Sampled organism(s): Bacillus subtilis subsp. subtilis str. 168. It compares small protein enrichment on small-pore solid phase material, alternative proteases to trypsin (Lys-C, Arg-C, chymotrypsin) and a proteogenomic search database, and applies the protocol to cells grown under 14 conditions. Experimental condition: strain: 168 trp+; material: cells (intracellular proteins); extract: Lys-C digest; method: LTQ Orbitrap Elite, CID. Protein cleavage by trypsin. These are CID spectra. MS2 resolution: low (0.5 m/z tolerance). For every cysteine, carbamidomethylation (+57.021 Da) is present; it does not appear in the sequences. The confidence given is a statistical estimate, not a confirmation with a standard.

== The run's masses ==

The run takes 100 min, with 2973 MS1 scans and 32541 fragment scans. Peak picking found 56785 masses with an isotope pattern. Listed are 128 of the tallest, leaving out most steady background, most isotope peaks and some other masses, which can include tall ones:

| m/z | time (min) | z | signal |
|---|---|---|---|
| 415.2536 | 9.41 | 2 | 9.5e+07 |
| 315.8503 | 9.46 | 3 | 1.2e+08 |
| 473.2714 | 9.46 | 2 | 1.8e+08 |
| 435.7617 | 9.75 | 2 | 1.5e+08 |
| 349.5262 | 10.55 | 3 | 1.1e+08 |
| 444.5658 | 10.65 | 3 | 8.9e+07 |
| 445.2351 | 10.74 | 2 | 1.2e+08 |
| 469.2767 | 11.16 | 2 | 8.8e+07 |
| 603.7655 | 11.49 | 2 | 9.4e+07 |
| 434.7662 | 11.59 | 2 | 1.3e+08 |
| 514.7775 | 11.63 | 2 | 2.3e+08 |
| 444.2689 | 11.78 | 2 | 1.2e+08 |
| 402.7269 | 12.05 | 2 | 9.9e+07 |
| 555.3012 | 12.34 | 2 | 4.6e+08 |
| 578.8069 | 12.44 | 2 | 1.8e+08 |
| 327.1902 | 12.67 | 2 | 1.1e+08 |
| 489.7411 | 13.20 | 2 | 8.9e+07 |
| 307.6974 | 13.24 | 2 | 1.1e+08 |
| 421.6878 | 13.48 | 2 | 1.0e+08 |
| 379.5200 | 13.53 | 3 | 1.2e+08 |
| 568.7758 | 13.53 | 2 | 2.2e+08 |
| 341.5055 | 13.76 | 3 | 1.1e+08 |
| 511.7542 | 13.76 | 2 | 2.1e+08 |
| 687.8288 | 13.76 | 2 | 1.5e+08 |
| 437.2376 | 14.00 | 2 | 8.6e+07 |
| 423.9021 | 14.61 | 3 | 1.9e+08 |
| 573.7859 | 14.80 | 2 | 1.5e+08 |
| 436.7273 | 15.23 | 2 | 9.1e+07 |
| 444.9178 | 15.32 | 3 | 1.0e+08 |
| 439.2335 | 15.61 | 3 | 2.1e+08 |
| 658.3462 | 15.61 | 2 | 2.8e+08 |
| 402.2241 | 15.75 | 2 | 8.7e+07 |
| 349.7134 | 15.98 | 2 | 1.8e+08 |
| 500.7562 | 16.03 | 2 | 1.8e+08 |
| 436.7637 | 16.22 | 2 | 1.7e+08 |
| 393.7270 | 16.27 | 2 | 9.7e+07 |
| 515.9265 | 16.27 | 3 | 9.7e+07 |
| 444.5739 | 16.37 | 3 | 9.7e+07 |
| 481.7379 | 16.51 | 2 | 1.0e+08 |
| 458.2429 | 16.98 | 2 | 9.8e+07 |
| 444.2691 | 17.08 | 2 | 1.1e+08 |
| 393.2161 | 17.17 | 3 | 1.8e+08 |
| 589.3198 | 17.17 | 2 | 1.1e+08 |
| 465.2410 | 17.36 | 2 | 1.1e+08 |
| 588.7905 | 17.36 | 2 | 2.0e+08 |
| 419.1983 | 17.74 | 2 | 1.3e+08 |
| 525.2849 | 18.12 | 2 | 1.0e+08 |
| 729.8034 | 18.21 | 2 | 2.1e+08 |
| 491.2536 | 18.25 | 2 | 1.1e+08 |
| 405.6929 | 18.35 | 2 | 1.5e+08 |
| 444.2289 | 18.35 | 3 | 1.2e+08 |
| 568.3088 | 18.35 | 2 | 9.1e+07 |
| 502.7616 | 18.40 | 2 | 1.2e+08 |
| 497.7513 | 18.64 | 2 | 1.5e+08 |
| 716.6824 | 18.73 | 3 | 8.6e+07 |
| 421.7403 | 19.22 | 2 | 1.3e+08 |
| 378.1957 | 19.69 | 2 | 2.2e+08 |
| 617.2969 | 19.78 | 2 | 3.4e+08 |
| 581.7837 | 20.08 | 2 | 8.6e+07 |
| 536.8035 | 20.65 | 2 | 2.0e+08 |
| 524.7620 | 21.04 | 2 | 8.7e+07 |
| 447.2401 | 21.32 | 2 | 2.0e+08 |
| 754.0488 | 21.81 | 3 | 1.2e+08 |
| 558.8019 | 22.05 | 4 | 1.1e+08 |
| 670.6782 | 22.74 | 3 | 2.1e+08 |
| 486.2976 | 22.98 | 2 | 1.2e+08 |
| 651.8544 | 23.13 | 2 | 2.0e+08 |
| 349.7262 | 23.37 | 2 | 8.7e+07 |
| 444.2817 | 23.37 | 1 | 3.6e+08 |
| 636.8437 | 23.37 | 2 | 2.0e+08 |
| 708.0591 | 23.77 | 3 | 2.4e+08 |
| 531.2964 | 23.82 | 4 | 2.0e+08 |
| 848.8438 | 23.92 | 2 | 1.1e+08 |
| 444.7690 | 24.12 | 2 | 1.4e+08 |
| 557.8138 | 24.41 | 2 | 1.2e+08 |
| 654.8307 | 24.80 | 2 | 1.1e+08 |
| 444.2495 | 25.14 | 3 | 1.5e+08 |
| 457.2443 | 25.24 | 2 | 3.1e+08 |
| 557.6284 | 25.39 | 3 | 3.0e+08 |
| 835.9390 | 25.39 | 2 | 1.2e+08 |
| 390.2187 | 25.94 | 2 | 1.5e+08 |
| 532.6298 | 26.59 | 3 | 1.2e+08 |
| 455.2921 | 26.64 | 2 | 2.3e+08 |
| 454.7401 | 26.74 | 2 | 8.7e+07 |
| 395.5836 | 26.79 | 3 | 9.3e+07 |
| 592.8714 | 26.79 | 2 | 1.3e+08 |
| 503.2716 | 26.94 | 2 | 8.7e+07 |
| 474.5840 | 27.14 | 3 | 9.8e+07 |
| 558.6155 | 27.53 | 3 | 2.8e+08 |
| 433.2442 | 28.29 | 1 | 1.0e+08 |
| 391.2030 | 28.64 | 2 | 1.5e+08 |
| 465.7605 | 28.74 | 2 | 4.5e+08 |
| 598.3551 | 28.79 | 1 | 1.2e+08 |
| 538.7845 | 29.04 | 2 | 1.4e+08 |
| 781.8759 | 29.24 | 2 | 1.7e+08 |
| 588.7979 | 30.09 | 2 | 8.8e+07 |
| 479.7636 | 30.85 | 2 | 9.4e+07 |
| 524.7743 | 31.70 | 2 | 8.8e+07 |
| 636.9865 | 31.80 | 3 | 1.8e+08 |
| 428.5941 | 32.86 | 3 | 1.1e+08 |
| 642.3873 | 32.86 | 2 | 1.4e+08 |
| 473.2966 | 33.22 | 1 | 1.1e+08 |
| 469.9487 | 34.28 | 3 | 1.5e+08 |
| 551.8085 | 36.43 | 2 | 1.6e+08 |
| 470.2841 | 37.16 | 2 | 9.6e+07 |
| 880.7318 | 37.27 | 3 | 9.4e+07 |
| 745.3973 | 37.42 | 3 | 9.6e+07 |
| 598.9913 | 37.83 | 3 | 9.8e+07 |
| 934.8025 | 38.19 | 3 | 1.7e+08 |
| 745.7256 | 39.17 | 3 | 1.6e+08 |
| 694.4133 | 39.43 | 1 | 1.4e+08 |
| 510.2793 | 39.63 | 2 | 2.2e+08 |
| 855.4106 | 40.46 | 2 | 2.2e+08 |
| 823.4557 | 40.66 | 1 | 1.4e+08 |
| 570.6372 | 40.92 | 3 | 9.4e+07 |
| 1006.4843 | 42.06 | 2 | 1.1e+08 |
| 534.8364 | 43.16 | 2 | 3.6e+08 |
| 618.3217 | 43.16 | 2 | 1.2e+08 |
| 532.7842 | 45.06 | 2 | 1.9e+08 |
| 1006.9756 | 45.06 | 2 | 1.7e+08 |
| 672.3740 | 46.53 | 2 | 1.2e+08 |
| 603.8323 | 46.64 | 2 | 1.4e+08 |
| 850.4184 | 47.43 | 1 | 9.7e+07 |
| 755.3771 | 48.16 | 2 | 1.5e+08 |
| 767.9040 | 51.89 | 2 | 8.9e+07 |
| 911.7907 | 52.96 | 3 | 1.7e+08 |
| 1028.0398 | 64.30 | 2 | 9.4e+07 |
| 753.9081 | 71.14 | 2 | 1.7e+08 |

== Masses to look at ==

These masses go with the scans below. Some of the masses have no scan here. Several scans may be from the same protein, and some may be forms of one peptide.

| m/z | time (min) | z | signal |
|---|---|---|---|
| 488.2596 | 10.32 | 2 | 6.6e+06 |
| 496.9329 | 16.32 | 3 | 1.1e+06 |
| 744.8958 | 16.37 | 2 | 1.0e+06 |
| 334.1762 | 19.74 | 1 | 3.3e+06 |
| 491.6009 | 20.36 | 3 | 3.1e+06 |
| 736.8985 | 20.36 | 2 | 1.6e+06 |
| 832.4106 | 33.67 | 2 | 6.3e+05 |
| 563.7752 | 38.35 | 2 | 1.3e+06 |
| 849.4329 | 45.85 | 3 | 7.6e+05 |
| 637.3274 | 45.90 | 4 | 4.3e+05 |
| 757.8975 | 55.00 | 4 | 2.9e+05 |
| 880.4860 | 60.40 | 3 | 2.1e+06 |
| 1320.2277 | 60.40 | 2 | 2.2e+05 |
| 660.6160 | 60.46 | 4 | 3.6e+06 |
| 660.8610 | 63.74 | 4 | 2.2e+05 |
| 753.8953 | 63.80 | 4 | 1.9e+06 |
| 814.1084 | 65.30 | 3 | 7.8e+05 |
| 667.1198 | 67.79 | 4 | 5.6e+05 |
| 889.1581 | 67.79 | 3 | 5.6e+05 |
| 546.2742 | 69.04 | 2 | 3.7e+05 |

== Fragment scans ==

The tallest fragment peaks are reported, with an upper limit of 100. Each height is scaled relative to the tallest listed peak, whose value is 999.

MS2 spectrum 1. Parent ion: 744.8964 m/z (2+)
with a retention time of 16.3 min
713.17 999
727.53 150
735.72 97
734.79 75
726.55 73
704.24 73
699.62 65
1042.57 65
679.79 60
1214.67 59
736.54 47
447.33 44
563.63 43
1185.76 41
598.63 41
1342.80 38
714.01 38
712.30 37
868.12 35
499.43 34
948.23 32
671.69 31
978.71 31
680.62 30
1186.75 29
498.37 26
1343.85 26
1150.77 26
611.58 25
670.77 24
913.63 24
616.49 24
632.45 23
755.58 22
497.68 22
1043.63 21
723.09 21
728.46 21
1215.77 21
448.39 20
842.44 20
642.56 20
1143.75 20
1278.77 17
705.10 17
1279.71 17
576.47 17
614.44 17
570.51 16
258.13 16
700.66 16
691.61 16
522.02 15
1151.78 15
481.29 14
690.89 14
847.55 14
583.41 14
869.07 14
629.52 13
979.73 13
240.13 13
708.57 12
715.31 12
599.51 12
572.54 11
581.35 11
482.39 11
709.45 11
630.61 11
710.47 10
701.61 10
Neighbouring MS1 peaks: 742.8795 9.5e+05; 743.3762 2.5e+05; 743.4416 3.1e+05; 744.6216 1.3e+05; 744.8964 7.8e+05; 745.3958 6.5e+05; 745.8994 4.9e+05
Interpretation: M[+15.9949]RPLQISAETAQK (confidence 0.99)
Peaks accounted for: 447.33 y4; 642.56 b5; 727.53 a6; 735.72 parent-18(2+); 755.58 b6; 842.44 b7; 913.63 b8; 1042.57 b9; 1043.63 b9+i; 1185.76 y11; 1214.67 b11; 1215.77 b11+i; 1342.80 b12; 1343.85 b12+i

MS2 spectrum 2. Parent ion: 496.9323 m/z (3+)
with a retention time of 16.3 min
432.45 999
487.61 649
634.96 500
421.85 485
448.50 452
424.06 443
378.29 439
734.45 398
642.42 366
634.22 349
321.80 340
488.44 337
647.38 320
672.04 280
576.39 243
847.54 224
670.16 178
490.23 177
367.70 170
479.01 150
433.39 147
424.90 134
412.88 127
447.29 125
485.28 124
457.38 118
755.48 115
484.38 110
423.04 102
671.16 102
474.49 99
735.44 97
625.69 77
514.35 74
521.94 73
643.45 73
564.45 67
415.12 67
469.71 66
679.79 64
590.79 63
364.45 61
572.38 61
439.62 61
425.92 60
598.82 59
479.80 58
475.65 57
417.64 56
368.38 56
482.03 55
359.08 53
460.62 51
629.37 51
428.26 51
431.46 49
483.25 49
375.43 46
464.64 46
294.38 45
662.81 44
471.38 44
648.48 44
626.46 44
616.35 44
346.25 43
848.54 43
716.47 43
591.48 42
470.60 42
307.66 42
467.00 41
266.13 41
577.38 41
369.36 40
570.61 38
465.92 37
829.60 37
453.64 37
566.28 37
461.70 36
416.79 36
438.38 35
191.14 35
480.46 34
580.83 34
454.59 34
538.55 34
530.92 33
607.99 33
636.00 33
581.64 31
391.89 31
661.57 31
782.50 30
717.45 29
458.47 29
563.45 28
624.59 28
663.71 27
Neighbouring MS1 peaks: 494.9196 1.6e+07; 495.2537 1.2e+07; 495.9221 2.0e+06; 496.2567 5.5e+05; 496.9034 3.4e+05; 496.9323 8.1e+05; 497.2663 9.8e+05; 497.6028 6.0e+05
Same neutral mass as scan 1, in a different charge state and at about the same time. The peaks in common include that scan's b5, b6 and y4.
Interpretation: M[+15.9949]RPLQISAETAQK (confidence 0.99)
Peaks accounted for: 321.80 b5(2+); 346.25 y3; 367.70 y7(2+); 378.29 b6(2+); 412.88 b7-18(2+); 421.85 b7(2+); 424.06 y8(2+); 447.29 y4; 457.38 b8(2+); 514.35 b4; 576.39 y5; 577.38 y5+i; 642.42 b5; 643.45 b5+i; 647.38 y6; 648.48 y6+i; 734.45 y7; 735.44 y7+i; 755.48 b6; 847.54 y8; 848.54 y8+i

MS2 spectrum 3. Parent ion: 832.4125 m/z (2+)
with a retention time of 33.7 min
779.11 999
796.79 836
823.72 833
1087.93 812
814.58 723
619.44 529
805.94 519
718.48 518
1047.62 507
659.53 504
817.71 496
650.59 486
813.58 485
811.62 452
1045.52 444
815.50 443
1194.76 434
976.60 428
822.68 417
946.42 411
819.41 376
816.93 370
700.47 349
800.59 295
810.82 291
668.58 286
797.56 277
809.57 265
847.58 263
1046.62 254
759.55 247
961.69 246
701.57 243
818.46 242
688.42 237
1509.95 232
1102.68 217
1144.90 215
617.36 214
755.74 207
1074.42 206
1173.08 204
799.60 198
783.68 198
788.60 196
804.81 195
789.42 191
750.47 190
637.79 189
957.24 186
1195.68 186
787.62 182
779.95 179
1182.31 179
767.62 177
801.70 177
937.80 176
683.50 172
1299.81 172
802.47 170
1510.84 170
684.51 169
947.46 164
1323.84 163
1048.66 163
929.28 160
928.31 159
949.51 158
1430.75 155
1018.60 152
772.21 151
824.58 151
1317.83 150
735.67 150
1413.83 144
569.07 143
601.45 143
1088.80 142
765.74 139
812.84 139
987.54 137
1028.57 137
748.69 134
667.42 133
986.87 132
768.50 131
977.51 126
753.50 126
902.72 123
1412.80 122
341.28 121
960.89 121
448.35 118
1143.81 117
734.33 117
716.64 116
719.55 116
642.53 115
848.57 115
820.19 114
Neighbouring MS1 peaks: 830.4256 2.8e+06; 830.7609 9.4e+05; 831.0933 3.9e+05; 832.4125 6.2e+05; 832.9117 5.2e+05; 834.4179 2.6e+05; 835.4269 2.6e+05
Interpretation: [+26.0157]-KGEEFAEEVGNTISK (confidence 0.50)
Peaks accounted for: 341.28 b3; 448.35 y4; 601.45 y6-18; 617.36 b5; 619.44 y6; 659.53 b12(2+); 688.42 b6; 718.48 y7; 719.55 y7+i; 823.72 parent-18(2+); 847.58 y8; 848.57 y8+i; 946.42 b8; 947.46 b8+i; 976.60 y9; 977.51 y9+i; 1028.57 b9-17; 1045.52 b9; 1046.62 b9+i; 1047.62 y10; 1048.66 y10+i; 1102.68 b10; 1194.76 y11; 1195.68 y11+i; 1323.84 y12; 1412.80 b13-18; 1430.75 b13

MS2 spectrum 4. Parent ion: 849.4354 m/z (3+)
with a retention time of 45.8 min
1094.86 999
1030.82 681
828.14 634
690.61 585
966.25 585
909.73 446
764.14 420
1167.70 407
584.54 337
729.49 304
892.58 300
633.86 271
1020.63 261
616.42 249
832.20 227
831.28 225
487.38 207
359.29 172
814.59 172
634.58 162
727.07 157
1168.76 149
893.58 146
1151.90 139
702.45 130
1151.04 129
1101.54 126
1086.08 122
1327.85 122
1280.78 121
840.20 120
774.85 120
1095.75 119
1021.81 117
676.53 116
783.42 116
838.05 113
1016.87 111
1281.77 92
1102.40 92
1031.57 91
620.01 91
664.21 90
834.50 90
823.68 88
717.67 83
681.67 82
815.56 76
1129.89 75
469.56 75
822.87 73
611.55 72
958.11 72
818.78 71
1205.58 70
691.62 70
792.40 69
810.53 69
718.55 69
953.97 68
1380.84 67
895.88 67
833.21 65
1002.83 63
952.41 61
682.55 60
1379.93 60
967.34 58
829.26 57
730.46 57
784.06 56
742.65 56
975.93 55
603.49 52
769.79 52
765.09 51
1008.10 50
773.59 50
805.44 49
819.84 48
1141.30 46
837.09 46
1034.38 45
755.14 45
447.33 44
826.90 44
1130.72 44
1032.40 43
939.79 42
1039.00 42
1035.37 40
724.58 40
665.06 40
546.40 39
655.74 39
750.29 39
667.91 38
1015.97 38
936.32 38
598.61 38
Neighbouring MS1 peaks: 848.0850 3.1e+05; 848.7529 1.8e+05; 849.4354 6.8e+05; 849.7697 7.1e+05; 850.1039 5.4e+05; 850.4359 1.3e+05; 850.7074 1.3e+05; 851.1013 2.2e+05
Interpretation: HFRGIAQQGGDVIFQYLEQPRS (confidence 0.99)
Peaks accounted for: 359.29 y3; 487.38 y4; 584.54 b11(2+); 611.55 b5; 616.42 y5; 633.86 b12(2+); 690.61 y11(2+) or b13(2+); 729.49 y6; 730.46 y6+i; 764.14 b14(2+); 810.53 b7; 814.59 b21(3+); 828.14 b15(2+); 892.58 y7; 893.58 y7+i; 909.73 b16(2+); 966.25 b17(2+); 1020.63 y8; 1021.81 y8+i; 1030.82 b18(2+); 1094.86 b19(2+); 1167.70 y9 or b11; 1280.78 y10; 1281.77 y10+i

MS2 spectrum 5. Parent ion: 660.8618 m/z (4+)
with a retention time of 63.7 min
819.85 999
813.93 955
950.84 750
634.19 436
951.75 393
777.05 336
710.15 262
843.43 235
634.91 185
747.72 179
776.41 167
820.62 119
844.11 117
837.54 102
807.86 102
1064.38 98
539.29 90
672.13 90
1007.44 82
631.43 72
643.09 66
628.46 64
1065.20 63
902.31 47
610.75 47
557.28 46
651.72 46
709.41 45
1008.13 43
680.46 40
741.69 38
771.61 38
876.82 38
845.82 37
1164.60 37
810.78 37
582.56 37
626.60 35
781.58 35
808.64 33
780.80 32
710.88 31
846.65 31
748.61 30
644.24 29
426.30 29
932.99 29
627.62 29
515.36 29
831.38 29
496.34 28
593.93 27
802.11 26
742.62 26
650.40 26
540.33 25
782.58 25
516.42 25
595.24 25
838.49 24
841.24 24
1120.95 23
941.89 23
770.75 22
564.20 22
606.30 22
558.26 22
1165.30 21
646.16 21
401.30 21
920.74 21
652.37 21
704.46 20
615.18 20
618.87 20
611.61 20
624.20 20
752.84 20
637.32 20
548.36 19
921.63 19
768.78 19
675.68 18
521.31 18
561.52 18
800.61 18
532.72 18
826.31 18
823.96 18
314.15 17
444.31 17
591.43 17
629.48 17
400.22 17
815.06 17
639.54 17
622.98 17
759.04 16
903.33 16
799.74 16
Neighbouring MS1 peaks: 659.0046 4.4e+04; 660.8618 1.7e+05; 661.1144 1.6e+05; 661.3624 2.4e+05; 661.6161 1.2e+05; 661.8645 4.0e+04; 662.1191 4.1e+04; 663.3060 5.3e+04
Interpretation: LAESLNLPLEQIMHMPQ[+0.9840]HILLAK (confidence 0.75); else LAESLNLPLEQ[+0.9840]IMHMPQHILLAK (confidence 0.15)
Positional isomers that this scan does not fully resolve.
Peaks accounted for (best match): 401.30 b4; 539.29 y5-18; 557.28 y5; 558.26 y5+i; 634.19 y16(3+); 672.13 y17(3+); 710.15 y18(3+); 747.72 y19(3+); 776.41 y20(3+); 819.85 y21(3+); 843.43 y22(3+); 950.84 y16(2+); 1007.44 y17(2+); 1064.38 y18(2+)

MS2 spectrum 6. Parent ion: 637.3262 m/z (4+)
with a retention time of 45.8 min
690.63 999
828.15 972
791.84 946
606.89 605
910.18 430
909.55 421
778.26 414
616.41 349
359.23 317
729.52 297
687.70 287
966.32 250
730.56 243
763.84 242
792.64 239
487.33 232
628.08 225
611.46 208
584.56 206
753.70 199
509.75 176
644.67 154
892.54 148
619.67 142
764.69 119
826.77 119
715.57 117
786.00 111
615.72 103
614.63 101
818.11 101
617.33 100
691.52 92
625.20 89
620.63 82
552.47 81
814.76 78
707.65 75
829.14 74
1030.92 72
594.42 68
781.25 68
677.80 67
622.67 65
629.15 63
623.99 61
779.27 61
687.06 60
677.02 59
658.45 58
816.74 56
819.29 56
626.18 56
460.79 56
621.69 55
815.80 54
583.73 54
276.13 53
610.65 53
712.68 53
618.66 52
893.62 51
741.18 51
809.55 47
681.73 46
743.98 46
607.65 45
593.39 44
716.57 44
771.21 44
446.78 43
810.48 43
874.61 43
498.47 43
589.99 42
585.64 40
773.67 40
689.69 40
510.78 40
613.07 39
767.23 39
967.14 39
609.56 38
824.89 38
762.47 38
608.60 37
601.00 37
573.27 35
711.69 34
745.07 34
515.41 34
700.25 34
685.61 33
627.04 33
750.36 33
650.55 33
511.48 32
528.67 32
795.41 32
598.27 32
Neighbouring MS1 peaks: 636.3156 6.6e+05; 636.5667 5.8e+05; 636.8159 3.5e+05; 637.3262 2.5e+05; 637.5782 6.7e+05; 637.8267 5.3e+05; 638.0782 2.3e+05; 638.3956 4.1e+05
Same neutral mass as scan 4, at another charge and at about the same time. Recurring here: that scan's b15(2+), b16(2+), b17(2+), y3, y4, y5, y6 and y7.
Interpretation: HFRGIAQQGGDVIFQYLEQPRS (confidence 0.99)
Peaks accounted for: 359.23 y3; 487.33 y4; 509.75 b14(3+); 552.47 b15(3+); 584.56 b11(2+) or y9(2+); 593.39 b5-18; 594.42 b5-17; 606.89 b16(3+); 611.46 b5; 616.41 y5; 617.33 y5+i; 644.67 b17(3+); 687.70 b18(3+); 690.63 y11(2+) or b13(2+); 729.52 y6; 763.84 b14(2+); 828.15 b15(2+); 892.54 y7; 893.62 y7+i; 909.55 b16(2+); 966.32 b17(2+)

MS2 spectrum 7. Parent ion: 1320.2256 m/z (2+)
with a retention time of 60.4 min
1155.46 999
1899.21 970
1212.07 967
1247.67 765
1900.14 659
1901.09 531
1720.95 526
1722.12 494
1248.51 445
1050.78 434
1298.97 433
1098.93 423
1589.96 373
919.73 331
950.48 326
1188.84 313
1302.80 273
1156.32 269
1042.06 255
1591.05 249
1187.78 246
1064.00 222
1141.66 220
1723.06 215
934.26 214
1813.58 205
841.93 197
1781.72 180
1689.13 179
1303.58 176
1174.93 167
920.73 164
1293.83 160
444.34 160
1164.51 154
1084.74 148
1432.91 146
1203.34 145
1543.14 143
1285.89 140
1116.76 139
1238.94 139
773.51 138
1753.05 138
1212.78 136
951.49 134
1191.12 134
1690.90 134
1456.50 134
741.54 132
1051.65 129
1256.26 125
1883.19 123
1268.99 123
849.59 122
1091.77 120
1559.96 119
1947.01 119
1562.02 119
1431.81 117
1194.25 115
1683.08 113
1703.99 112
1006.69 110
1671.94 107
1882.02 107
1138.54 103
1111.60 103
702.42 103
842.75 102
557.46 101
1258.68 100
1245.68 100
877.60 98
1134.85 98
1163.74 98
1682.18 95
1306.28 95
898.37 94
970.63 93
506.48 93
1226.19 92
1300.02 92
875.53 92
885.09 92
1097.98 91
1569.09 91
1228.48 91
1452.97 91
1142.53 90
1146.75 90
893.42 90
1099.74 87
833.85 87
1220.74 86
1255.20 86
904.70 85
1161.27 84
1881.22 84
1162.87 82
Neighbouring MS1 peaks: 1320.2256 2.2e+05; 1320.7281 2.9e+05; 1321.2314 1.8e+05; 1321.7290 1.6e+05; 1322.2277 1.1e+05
Interpretation: LAESLNLPLEQIMHMPQHILLAK (confidence 0.99)
Peaks accounted for: 444.34 y4; 557.46 y5; 741.54 b7; 919.73 y8; 920.73 y8+i; 950.48 y16(2+); 1006.69 y17(2+); 1050.78 y9; 1051.65 y9+i; 1098.93 b19(2+); 1155.46 b20(2+); 1163.74 y20(2+); 1187.78 y10; 1212.07 b21(2+); 1228.48 y21(2+); 1293.83 a12; 1431.81 y12; 1452.97 b13; 1559.96 y13; 1589.96 b14; 1591.05 b14+i; 1689.13 y14; 1703.99 b15-17; 1720.95 b15; 1722.12 b15+i; 1899.21 y16; 1900.14 y16+i

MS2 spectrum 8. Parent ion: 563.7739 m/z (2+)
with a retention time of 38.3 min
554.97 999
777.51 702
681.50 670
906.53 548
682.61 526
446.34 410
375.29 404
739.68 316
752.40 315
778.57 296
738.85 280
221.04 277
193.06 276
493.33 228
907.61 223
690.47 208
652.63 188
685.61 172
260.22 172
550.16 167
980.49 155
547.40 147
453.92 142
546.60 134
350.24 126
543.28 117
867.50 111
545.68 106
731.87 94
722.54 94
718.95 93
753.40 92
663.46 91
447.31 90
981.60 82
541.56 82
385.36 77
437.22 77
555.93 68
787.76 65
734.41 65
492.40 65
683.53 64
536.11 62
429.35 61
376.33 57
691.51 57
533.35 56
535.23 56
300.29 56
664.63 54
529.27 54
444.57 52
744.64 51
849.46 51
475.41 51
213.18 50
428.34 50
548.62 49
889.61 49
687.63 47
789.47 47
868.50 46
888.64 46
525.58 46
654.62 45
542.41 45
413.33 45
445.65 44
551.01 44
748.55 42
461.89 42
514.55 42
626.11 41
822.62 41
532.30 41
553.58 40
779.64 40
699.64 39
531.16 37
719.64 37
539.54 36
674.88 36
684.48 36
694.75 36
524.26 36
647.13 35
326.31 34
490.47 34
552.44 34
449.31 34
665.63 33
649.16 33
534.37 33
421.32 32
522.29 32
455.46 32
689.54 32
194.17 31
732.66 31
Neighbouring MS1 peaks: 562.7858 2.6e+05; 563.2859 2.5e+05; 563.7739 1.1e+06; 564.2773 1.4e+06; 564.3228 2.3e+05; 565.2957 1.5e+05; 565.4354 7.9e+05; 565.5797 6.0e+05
Interpretation: GYESMLADIK (confidence 0.99)
Peaks accounted for: 193.06 a2; 221.04 b2; 260.22 y2; 350.24 b3; 375.29 y3; 376.33 y3+i; 428.34 y4-18; 437.22 b4; 446.34 y4; 447.31 y4+i; 453.92 y8(2+); 554.97 parent-18(2+); 681.50 b6; 690.47 y6; 691.51 y6+i; 734.41 b7-18; 752.40 b7; 753.40 b7+i; 777.51 y7; 778.57 y7+i; 849.46 b8-18; 867.50 b8; 868.50 b8+i; 906.53 y8; 907.61 y8+i; 980.49 b9; 981.60 b9+i

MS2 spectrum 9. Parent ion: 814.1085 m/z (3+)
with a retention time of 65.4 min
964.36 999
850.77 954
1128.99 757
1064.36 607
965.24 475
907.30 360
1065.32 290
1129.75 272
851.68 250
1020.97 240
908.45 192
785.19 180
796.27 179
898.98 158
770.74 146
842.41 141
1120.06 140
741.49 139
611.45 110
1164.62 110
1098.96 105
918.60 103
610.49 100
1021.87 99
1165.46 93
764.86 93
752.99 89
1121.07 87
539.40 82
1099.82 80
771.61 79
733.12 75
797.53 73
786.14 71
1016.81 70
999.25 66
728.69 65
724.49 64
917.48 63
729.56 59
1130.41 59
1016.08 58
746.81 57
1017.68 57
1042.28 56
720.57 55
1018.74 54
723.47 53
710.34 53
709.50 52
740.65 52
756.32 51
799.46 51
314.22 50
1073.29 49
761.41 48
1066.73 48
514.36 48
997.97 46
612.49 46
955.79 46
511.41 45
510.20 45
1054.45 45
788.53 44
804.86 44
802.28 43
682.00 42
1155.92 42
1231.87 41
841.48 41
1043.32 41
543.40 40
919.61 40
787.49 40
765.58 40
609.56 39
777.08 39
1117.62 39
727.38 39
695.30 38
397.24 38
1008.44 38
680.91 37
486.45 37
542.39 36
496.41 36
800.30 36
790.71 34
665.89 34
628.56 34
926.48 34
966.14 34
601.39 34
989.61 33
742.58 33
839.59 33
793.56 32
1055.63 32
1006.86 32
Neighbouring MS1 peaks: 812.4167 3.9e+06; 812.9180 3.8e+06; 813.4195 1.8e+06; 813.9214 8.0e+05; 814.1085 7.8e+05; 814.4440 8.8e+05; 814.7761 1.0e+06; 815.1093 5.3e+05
Compared with scan 7, the neutral mass is about 199.13 Da lighter. Shared peaks include that scan's b7 and b19(2+). Moved by the same mass, divided by the ion's charge: that scan's y8 to 720.57 (y6 here), y16(2+) to 850.77 (y14(2+) here), y17(2+) to 907.30 (y15(2+) here), y20(2+) to 1064.36 (y18(2+) here), y21(2+) to 1128.99 (y19(2+) here).
Interpretation: LAESLNLPLEQIMHMPQHILL (confidence 0.99)
Peaks accounted for: 314.22 b3; 514.36 b5; 610.49 b6-18; 611.45 b6-17; 612.49 b6-17+i; 628.56 b6; 720.57 y6; 741.49 b7; 742.58 b7+i; 752.99 y19(3+); 770.74 b20(3+) or y20-18(3+); 850.77 y14(2+); 907.30 y15(2+); 964.36 y16(2+); 1020.97 y17(2+); 1064.36 y18(2+); 1098.96 b19(2+); 1128.99 y19(2+)

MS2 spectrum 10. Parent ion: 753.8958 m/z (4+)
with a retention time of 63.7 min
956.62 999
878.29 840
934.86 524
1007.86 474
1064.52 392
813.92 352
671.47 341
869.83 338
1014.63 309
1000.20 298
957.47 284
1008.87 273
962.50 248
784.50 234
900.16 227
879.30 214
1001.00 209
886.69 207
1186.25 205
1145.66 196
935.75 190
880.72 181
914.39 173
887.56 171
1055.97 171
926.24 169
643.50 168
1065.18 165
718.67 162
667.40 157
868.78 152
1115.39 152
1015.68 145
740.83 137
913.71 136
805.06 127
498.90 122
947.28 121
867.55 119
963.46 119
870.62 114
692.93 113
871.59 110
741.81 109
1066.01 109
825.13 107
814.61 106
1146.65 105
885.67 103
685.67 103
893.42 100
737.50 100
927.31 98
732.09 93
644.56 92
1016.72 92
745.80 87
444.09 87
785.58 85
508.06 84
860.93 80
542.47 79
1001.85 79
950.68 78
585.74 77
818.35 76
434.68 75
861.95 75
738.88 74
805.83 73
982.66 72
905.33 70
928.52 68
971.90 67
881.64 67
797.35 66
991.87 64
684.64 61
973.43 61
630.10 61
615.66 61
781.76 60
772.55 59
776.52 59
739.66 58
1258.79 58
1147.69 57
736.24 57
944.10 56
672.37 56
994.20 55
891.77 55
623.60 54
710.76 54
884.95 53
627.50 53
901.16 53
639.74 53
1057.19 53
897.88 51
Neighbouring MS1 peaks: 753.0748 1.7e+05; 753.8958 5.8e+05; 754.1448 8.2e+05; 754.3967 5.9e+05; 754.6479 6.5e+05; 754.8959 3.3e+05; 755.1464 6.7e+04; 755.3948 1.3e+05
Interpretation: [+27.9949]-MRPEEITEMIEQLRTGAINELRVQK (confidence 0.65)
Peaks accounted for: 508.06 b8(2+); 542.47 b4; 643.50 y5; 644.56 y5+i; 671.47 b5; 672.37 b5+i; 772.55 y6; 784.50 b6; 785.58 b6+i; 813.92 y14(2+); 867.55 b7-18; 878.29 y15(2+); 885.67 b7; 886.69 y7; 893.42 b14(2+); 934.86 y16(2+); 956.62 b24(3+); 1000.20 y17(2+); 1007.86 b17(2+); 1014.63 b8; 1015.68 b8+i; 1064.52 b18(2+) or y18(2+); 1115.39 y19(2+); 1145.66 b9; 1146.65 b9+i; 1258.79 b10

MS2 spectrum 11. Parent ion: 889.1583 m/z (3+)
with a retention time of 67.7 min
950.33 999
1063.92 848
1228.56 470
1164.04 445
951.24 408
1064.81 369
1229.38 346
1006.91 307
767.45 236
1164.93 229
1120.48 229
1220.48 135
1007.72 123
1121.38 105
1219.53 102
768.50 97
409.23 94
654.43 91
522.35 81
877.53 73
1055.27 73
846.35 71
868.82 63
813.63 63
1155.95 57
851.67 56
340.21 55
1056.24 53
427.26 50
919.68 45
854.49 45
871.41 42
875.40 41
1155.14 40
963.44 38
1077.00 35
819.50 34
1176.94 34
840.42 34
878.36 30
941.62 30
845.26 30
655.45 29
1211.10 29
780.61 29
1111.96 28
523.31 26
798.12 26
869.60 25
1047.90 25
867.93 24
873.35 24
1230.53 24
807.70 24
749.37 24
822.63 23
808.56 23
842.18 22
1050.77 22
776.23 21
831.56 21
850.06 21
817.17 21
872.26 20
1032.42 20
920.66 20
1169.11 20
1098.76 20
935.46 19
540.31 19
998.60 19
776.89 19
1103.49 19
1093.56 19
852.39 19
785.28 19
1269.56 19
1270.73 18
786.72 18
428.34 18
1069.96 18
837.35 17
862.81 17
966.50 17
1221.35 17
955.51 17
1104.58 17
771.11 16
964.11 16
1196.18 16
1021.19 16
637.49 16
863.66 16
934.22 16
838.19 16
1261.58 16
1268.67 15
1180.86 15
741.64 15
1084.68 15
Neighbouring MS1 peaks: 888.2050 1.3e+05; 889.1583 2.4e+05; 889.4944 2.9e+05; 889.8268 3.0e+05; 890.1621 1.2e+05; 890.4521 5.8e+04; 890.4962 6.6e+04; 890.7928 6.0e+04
Against scan 7, this peptide measures about 26.02 Da heavier. The peaks in common include scan 7's y8, y9, y16(2+), y17(2+), y20(2+) and y21(2+). Moved by the same mass: scan 7's b7 to 767.45.
Interpretation: [+26.0157]-LAESLNLPLEQIMHMPQHILLAK (confidence 0.85)
Peaks accounted for: 340.21 b3; 409.23 b4-18; 522.35 b5-18; 523.31 b5-18+i; 654.43 b6; 655.45 b6+i; 767.45 b7; 768.50 b7+i; 780.61 y13(2+); 822.63 y7; 919.68 y8; 920.66 y8+i; 950.33 y16(2+); 1006.91 y17(2+); 1050.77 y9; 1063.92 y18(2+); 1120.48 y19(2+); 1164.04 y20(2+); 1219.53 y21-18(2+) or y21-17(2+); 1228.56 y21(2+)

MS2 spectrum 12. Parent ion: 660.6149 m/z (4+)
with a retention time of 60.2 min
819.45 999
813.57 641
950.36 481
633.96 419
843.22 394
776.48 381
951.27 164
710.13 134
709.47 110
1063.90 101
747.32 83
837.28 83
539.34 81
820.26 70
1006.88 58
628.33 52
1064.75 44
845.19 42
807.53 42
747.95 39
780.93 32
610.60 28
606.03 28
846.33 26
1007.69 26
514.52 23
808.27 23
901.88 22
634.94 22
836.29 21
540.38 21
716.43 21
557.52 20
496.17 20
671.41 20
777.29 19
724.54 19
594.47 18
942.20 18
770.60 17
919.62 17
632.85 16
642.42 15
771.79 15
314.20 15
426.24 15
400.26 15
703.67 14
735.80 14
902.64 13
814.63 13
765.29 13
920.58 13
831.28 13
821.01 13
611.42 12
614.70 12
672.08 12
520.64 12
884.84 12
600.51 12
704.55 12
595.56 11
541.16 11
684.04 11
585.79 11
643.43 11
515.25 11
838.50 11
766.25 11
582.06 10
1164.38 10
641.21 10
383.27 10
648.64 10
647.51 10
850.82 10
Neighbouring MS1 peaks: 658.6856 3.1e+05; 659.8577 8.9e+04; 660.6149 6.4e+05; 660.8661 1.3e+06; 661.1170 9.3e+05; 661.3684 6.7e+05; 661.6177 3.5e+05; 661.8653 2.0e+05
Same neutral mass as scan 7, at another charge and at about the same time. Shared peaks include that scan's y5, y16(2+) and y17(2+).
Interpretation: LAESLNLPLEQIMHMPQHILLAK (confidence 0.99)
Peaks accounted for: 514.52 b5; 539.34 y5-18; 557.52 y5; 628.33 b6; 633.96 y16(3+); 709.47 y18(3+); 716.43 y12(2+); 747.32 y19(3+); 776.48 y20(3+); 819.45 y21(3+); 837.28 y22-17(3+) or y22-18(3+); 843.22 y22(3+); 845.19 y14(2+); 950.36 y16(2+); 1006.88 y17(2+); 1063.90 y18(2+)

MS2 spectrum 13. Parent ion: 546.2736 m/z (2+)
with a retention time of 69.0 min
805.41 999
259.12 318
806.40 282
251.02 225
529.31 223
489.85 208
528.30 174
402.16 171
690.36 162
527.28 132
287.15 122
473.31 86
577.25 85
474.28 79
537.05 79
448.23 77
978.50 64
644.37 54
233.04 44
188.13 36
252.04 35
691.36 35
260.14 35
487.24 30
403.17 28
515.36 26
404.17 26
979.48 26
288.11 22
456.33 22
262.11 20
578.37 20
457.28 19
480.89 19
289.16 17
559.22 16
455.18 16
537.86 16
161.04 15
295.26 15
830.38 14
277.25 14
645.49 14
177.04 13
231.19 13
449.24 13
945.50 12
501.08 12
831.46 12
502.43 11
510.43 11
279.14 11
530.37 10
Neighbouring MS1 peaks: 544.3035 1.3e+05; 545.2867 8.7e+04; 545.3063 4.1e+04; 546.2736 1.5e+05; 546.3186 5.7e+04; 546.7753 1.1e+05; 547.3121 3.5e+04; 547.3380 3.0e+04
Interpretation: no confident match

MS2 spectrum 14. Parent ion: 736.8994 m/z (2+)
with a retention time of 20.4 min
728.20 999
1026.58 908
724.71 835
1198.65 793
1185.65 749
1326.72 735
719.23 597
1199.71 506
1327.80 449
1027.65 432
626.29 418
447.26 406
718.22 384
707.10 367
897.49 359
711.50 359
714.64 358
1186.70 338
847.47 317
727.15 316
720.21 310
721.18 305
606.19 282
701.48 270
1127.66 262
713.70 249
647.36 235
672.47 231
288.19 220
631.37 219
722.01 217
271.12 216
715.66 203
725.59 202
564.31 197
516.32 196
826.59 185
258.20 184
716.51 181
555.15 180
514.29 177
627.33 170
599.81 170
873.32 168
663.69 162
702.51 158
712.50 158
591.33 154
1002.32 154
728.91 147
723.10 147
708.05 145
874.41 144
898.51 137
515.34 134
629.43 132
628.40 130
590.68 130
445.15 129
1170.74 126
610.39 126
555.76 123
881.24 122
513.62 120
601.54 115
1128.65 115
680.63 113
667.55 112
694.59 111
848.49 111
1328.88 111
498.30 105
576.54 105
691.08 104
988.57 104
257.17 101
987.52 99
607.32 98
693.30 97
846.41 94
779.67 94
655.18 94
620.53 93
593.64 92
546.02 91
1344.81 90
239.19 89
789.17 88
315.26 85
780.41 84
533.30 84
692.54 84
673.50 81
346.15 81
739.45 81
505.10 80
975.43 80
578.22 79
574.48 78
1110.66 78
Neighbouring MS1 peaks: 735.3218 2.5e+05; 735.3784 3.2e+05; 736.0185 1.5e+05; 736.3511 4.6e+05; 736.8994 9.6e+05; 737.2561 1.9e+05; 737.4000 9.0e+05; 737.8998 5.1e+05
Against scan 2, this peptide measures about 15.99 Da lighter. The peaks in common include scan 2's y3, y4, y6 and y8. Moved by the same mass: that scan's b4 to 498.30, b5 to 626.29, b6 to 739.45.
Interpretation: MRPLQISAETAQK (confidence 0.99)
Peaks accounted for: 257.17 y2-18; 258.20 y2-17; 271.12 b2-17; 288.19 b2; 346.15 y3; 447.26 y4; 498.30 b4; 626.29 b5; 627.33 b5+i; 647.36 y6; 728.20 parent-18(2+); 739.45 b6; 826.59 b7; 847.47 y8; 848.49 y8+i; 897.49 b8; 898.51 b8+i; 975.43 y9; 1026.58 b9; 1027.65 b9+i; 1110.66 b10-17; 1127.66 b10; 1128.65 b10+i; 1185.65 y11; 1186.70 y11+i; 1198.65 b11; 1199.71 b11+i; 1326.72 b12; 1327.80 b12+i

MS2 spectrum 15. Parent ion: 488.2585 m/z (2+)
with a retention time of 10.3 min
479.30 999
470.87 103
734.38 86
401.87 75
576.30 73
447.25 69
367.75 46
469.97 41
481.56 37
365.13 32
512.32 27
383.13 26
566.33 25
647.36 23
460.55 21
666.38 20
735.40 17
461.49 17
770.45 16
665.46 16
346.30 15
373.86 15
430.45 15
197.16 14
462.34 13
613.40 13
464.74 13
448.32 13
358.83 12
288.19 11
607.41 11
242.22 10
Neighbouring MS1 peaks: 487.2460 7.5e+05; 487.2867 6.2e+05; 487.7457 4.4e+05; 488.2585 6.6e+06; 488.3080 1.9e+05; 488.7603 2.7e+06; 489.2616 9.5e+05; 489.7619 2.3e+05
Against scan 2, the neutral mass is about 513.27 Da lighter. Shared peaks include scan 2's y4, y5, y6, y7 and y7(2+).
Interpretation: QISAETAQK (confidence 0.99)
Peaks accounted for: 367.75 y7(2+); 383.13 b4-17; 447.25 y4; 448.32 y4+i; 479.30 parent-18(2+); 512.32 b5-17; 576.30 y5; 647.36 y6; 734.38 y7; 735.40 y7+i

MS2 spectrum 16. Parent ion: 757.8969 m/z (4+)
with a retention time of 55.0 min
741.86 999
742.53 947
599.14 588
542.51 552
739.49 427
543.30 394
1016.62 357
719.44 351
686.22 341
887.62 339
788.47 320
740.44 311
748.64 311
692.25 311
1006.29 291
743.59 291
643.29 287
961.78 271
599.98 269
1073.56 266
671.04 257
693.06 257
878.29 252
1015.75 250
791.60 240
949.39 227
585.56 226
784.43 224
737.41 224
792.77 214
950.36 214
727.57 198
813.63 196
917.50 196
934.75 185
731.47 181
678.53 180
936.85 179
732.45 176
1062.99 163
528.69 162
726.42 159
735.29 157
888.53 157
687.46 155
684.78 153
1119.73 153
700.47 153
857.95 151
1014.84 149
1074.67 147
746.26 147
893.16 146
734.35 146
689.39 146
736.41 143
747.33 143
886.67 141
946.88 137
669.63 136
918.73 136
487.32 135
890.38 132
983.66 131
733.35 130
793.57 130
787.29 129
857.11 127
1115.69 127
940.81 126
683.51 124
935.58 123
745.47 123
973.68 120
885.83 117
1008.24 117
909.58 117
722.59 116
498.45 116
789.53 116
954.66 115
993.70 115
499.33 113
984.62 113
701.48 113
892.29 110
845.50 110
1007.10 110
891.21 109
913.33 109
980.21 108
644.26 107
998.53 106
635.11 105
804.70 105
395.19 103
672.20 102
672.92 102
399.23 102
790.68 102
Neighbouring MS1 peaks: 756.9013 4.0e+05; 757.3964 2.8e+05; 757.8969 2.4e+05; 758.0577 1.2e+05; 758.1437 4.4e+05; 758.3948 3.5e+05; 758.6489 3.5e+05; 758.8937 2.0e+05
Interpretation: [+27.9949]-MRPEEITEM[+15.9949]IEQLRTGAINELRVQK (confidence 0.75)
Peaks accounted for: 643.29 y5; 644.26 y5+i; 671.04 b5; 672.20 b5+i; 1008.24 y17(2+)

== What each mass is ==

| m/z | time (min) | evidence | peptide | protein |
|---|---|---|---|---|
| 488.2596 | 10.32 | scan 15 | QISAETAQK | yycC |
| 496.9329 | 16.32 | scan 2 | M[+15.9949]RPLQISAETAQK | yycC |
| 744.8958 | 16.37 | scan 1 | M[+15.9949]RPLQISAETAQK | yycC |
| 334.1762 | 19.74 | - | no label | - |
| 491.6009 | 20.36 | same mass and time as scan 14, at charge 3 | MRPLQISAETAQK | yycC |
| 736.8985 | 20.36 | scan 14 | MRPLQISAETAQK | yycC |
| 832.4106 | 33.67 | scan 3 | [+26.0157]-KGEEFAEEVGNTISK (only a guess) | ywqH, if the peptide is right |
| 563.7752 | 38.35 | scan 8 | GYESMLADIK | ywqH |
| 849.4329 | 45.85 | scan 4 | HFRGIAQQGGDVIFQYLEQPRS | ykzS |
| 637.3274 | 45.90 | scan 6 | HFRGIAQQGGDVIFQYLEQPRS | ykzS |
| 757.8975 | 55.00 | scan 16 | [+27.9949]-MRPEEITEM[+15.9949]IEQLRTGAINELRVQK (uncertain) | ykzS, if the peptide is right |
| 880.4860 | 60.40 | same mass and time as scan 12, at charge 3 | LAESLNLPLEQIMHMPQHILLAK | yycC |
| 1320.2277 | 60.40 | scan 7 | LAESLNLPLEQIMHMPQHILLAK | yycC |
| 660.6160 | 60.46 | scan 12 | LAESLNLPLEQIMHMPQHILLAK | yycC |
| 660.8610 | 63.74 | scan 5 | LAESLNLPLEQIMHMPQ[+0.9840]HILLAK (site uncertain) | yycC |
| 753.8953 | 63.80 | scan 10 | [+27.9949]-MRPEEITEMIEQLRTGAINELRVQK (uncertain) | ykzS, if the peptide is right |
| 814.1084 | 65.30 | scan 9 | LAESLNLPLEQIMHMPQHILL | yycC |
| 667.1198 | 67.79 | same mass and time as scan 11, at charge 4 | [+26.0157]-LAESLNLPLEQIMHMPQHILLAK | yycC |
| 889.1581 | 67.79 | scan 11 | [+26.0157]-LAESLNLPLEQIMHMPQHILLAK | yycC |
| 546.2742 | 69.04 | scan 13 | no label | - |

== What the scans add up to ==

- Scans 1, 2, 5, 7, 9, 11, 12, 14 and 15: 4 peptides of Uncharacterized protein YycC (yycC, P37481). These scans cover residues 1-36 of its 46 residues.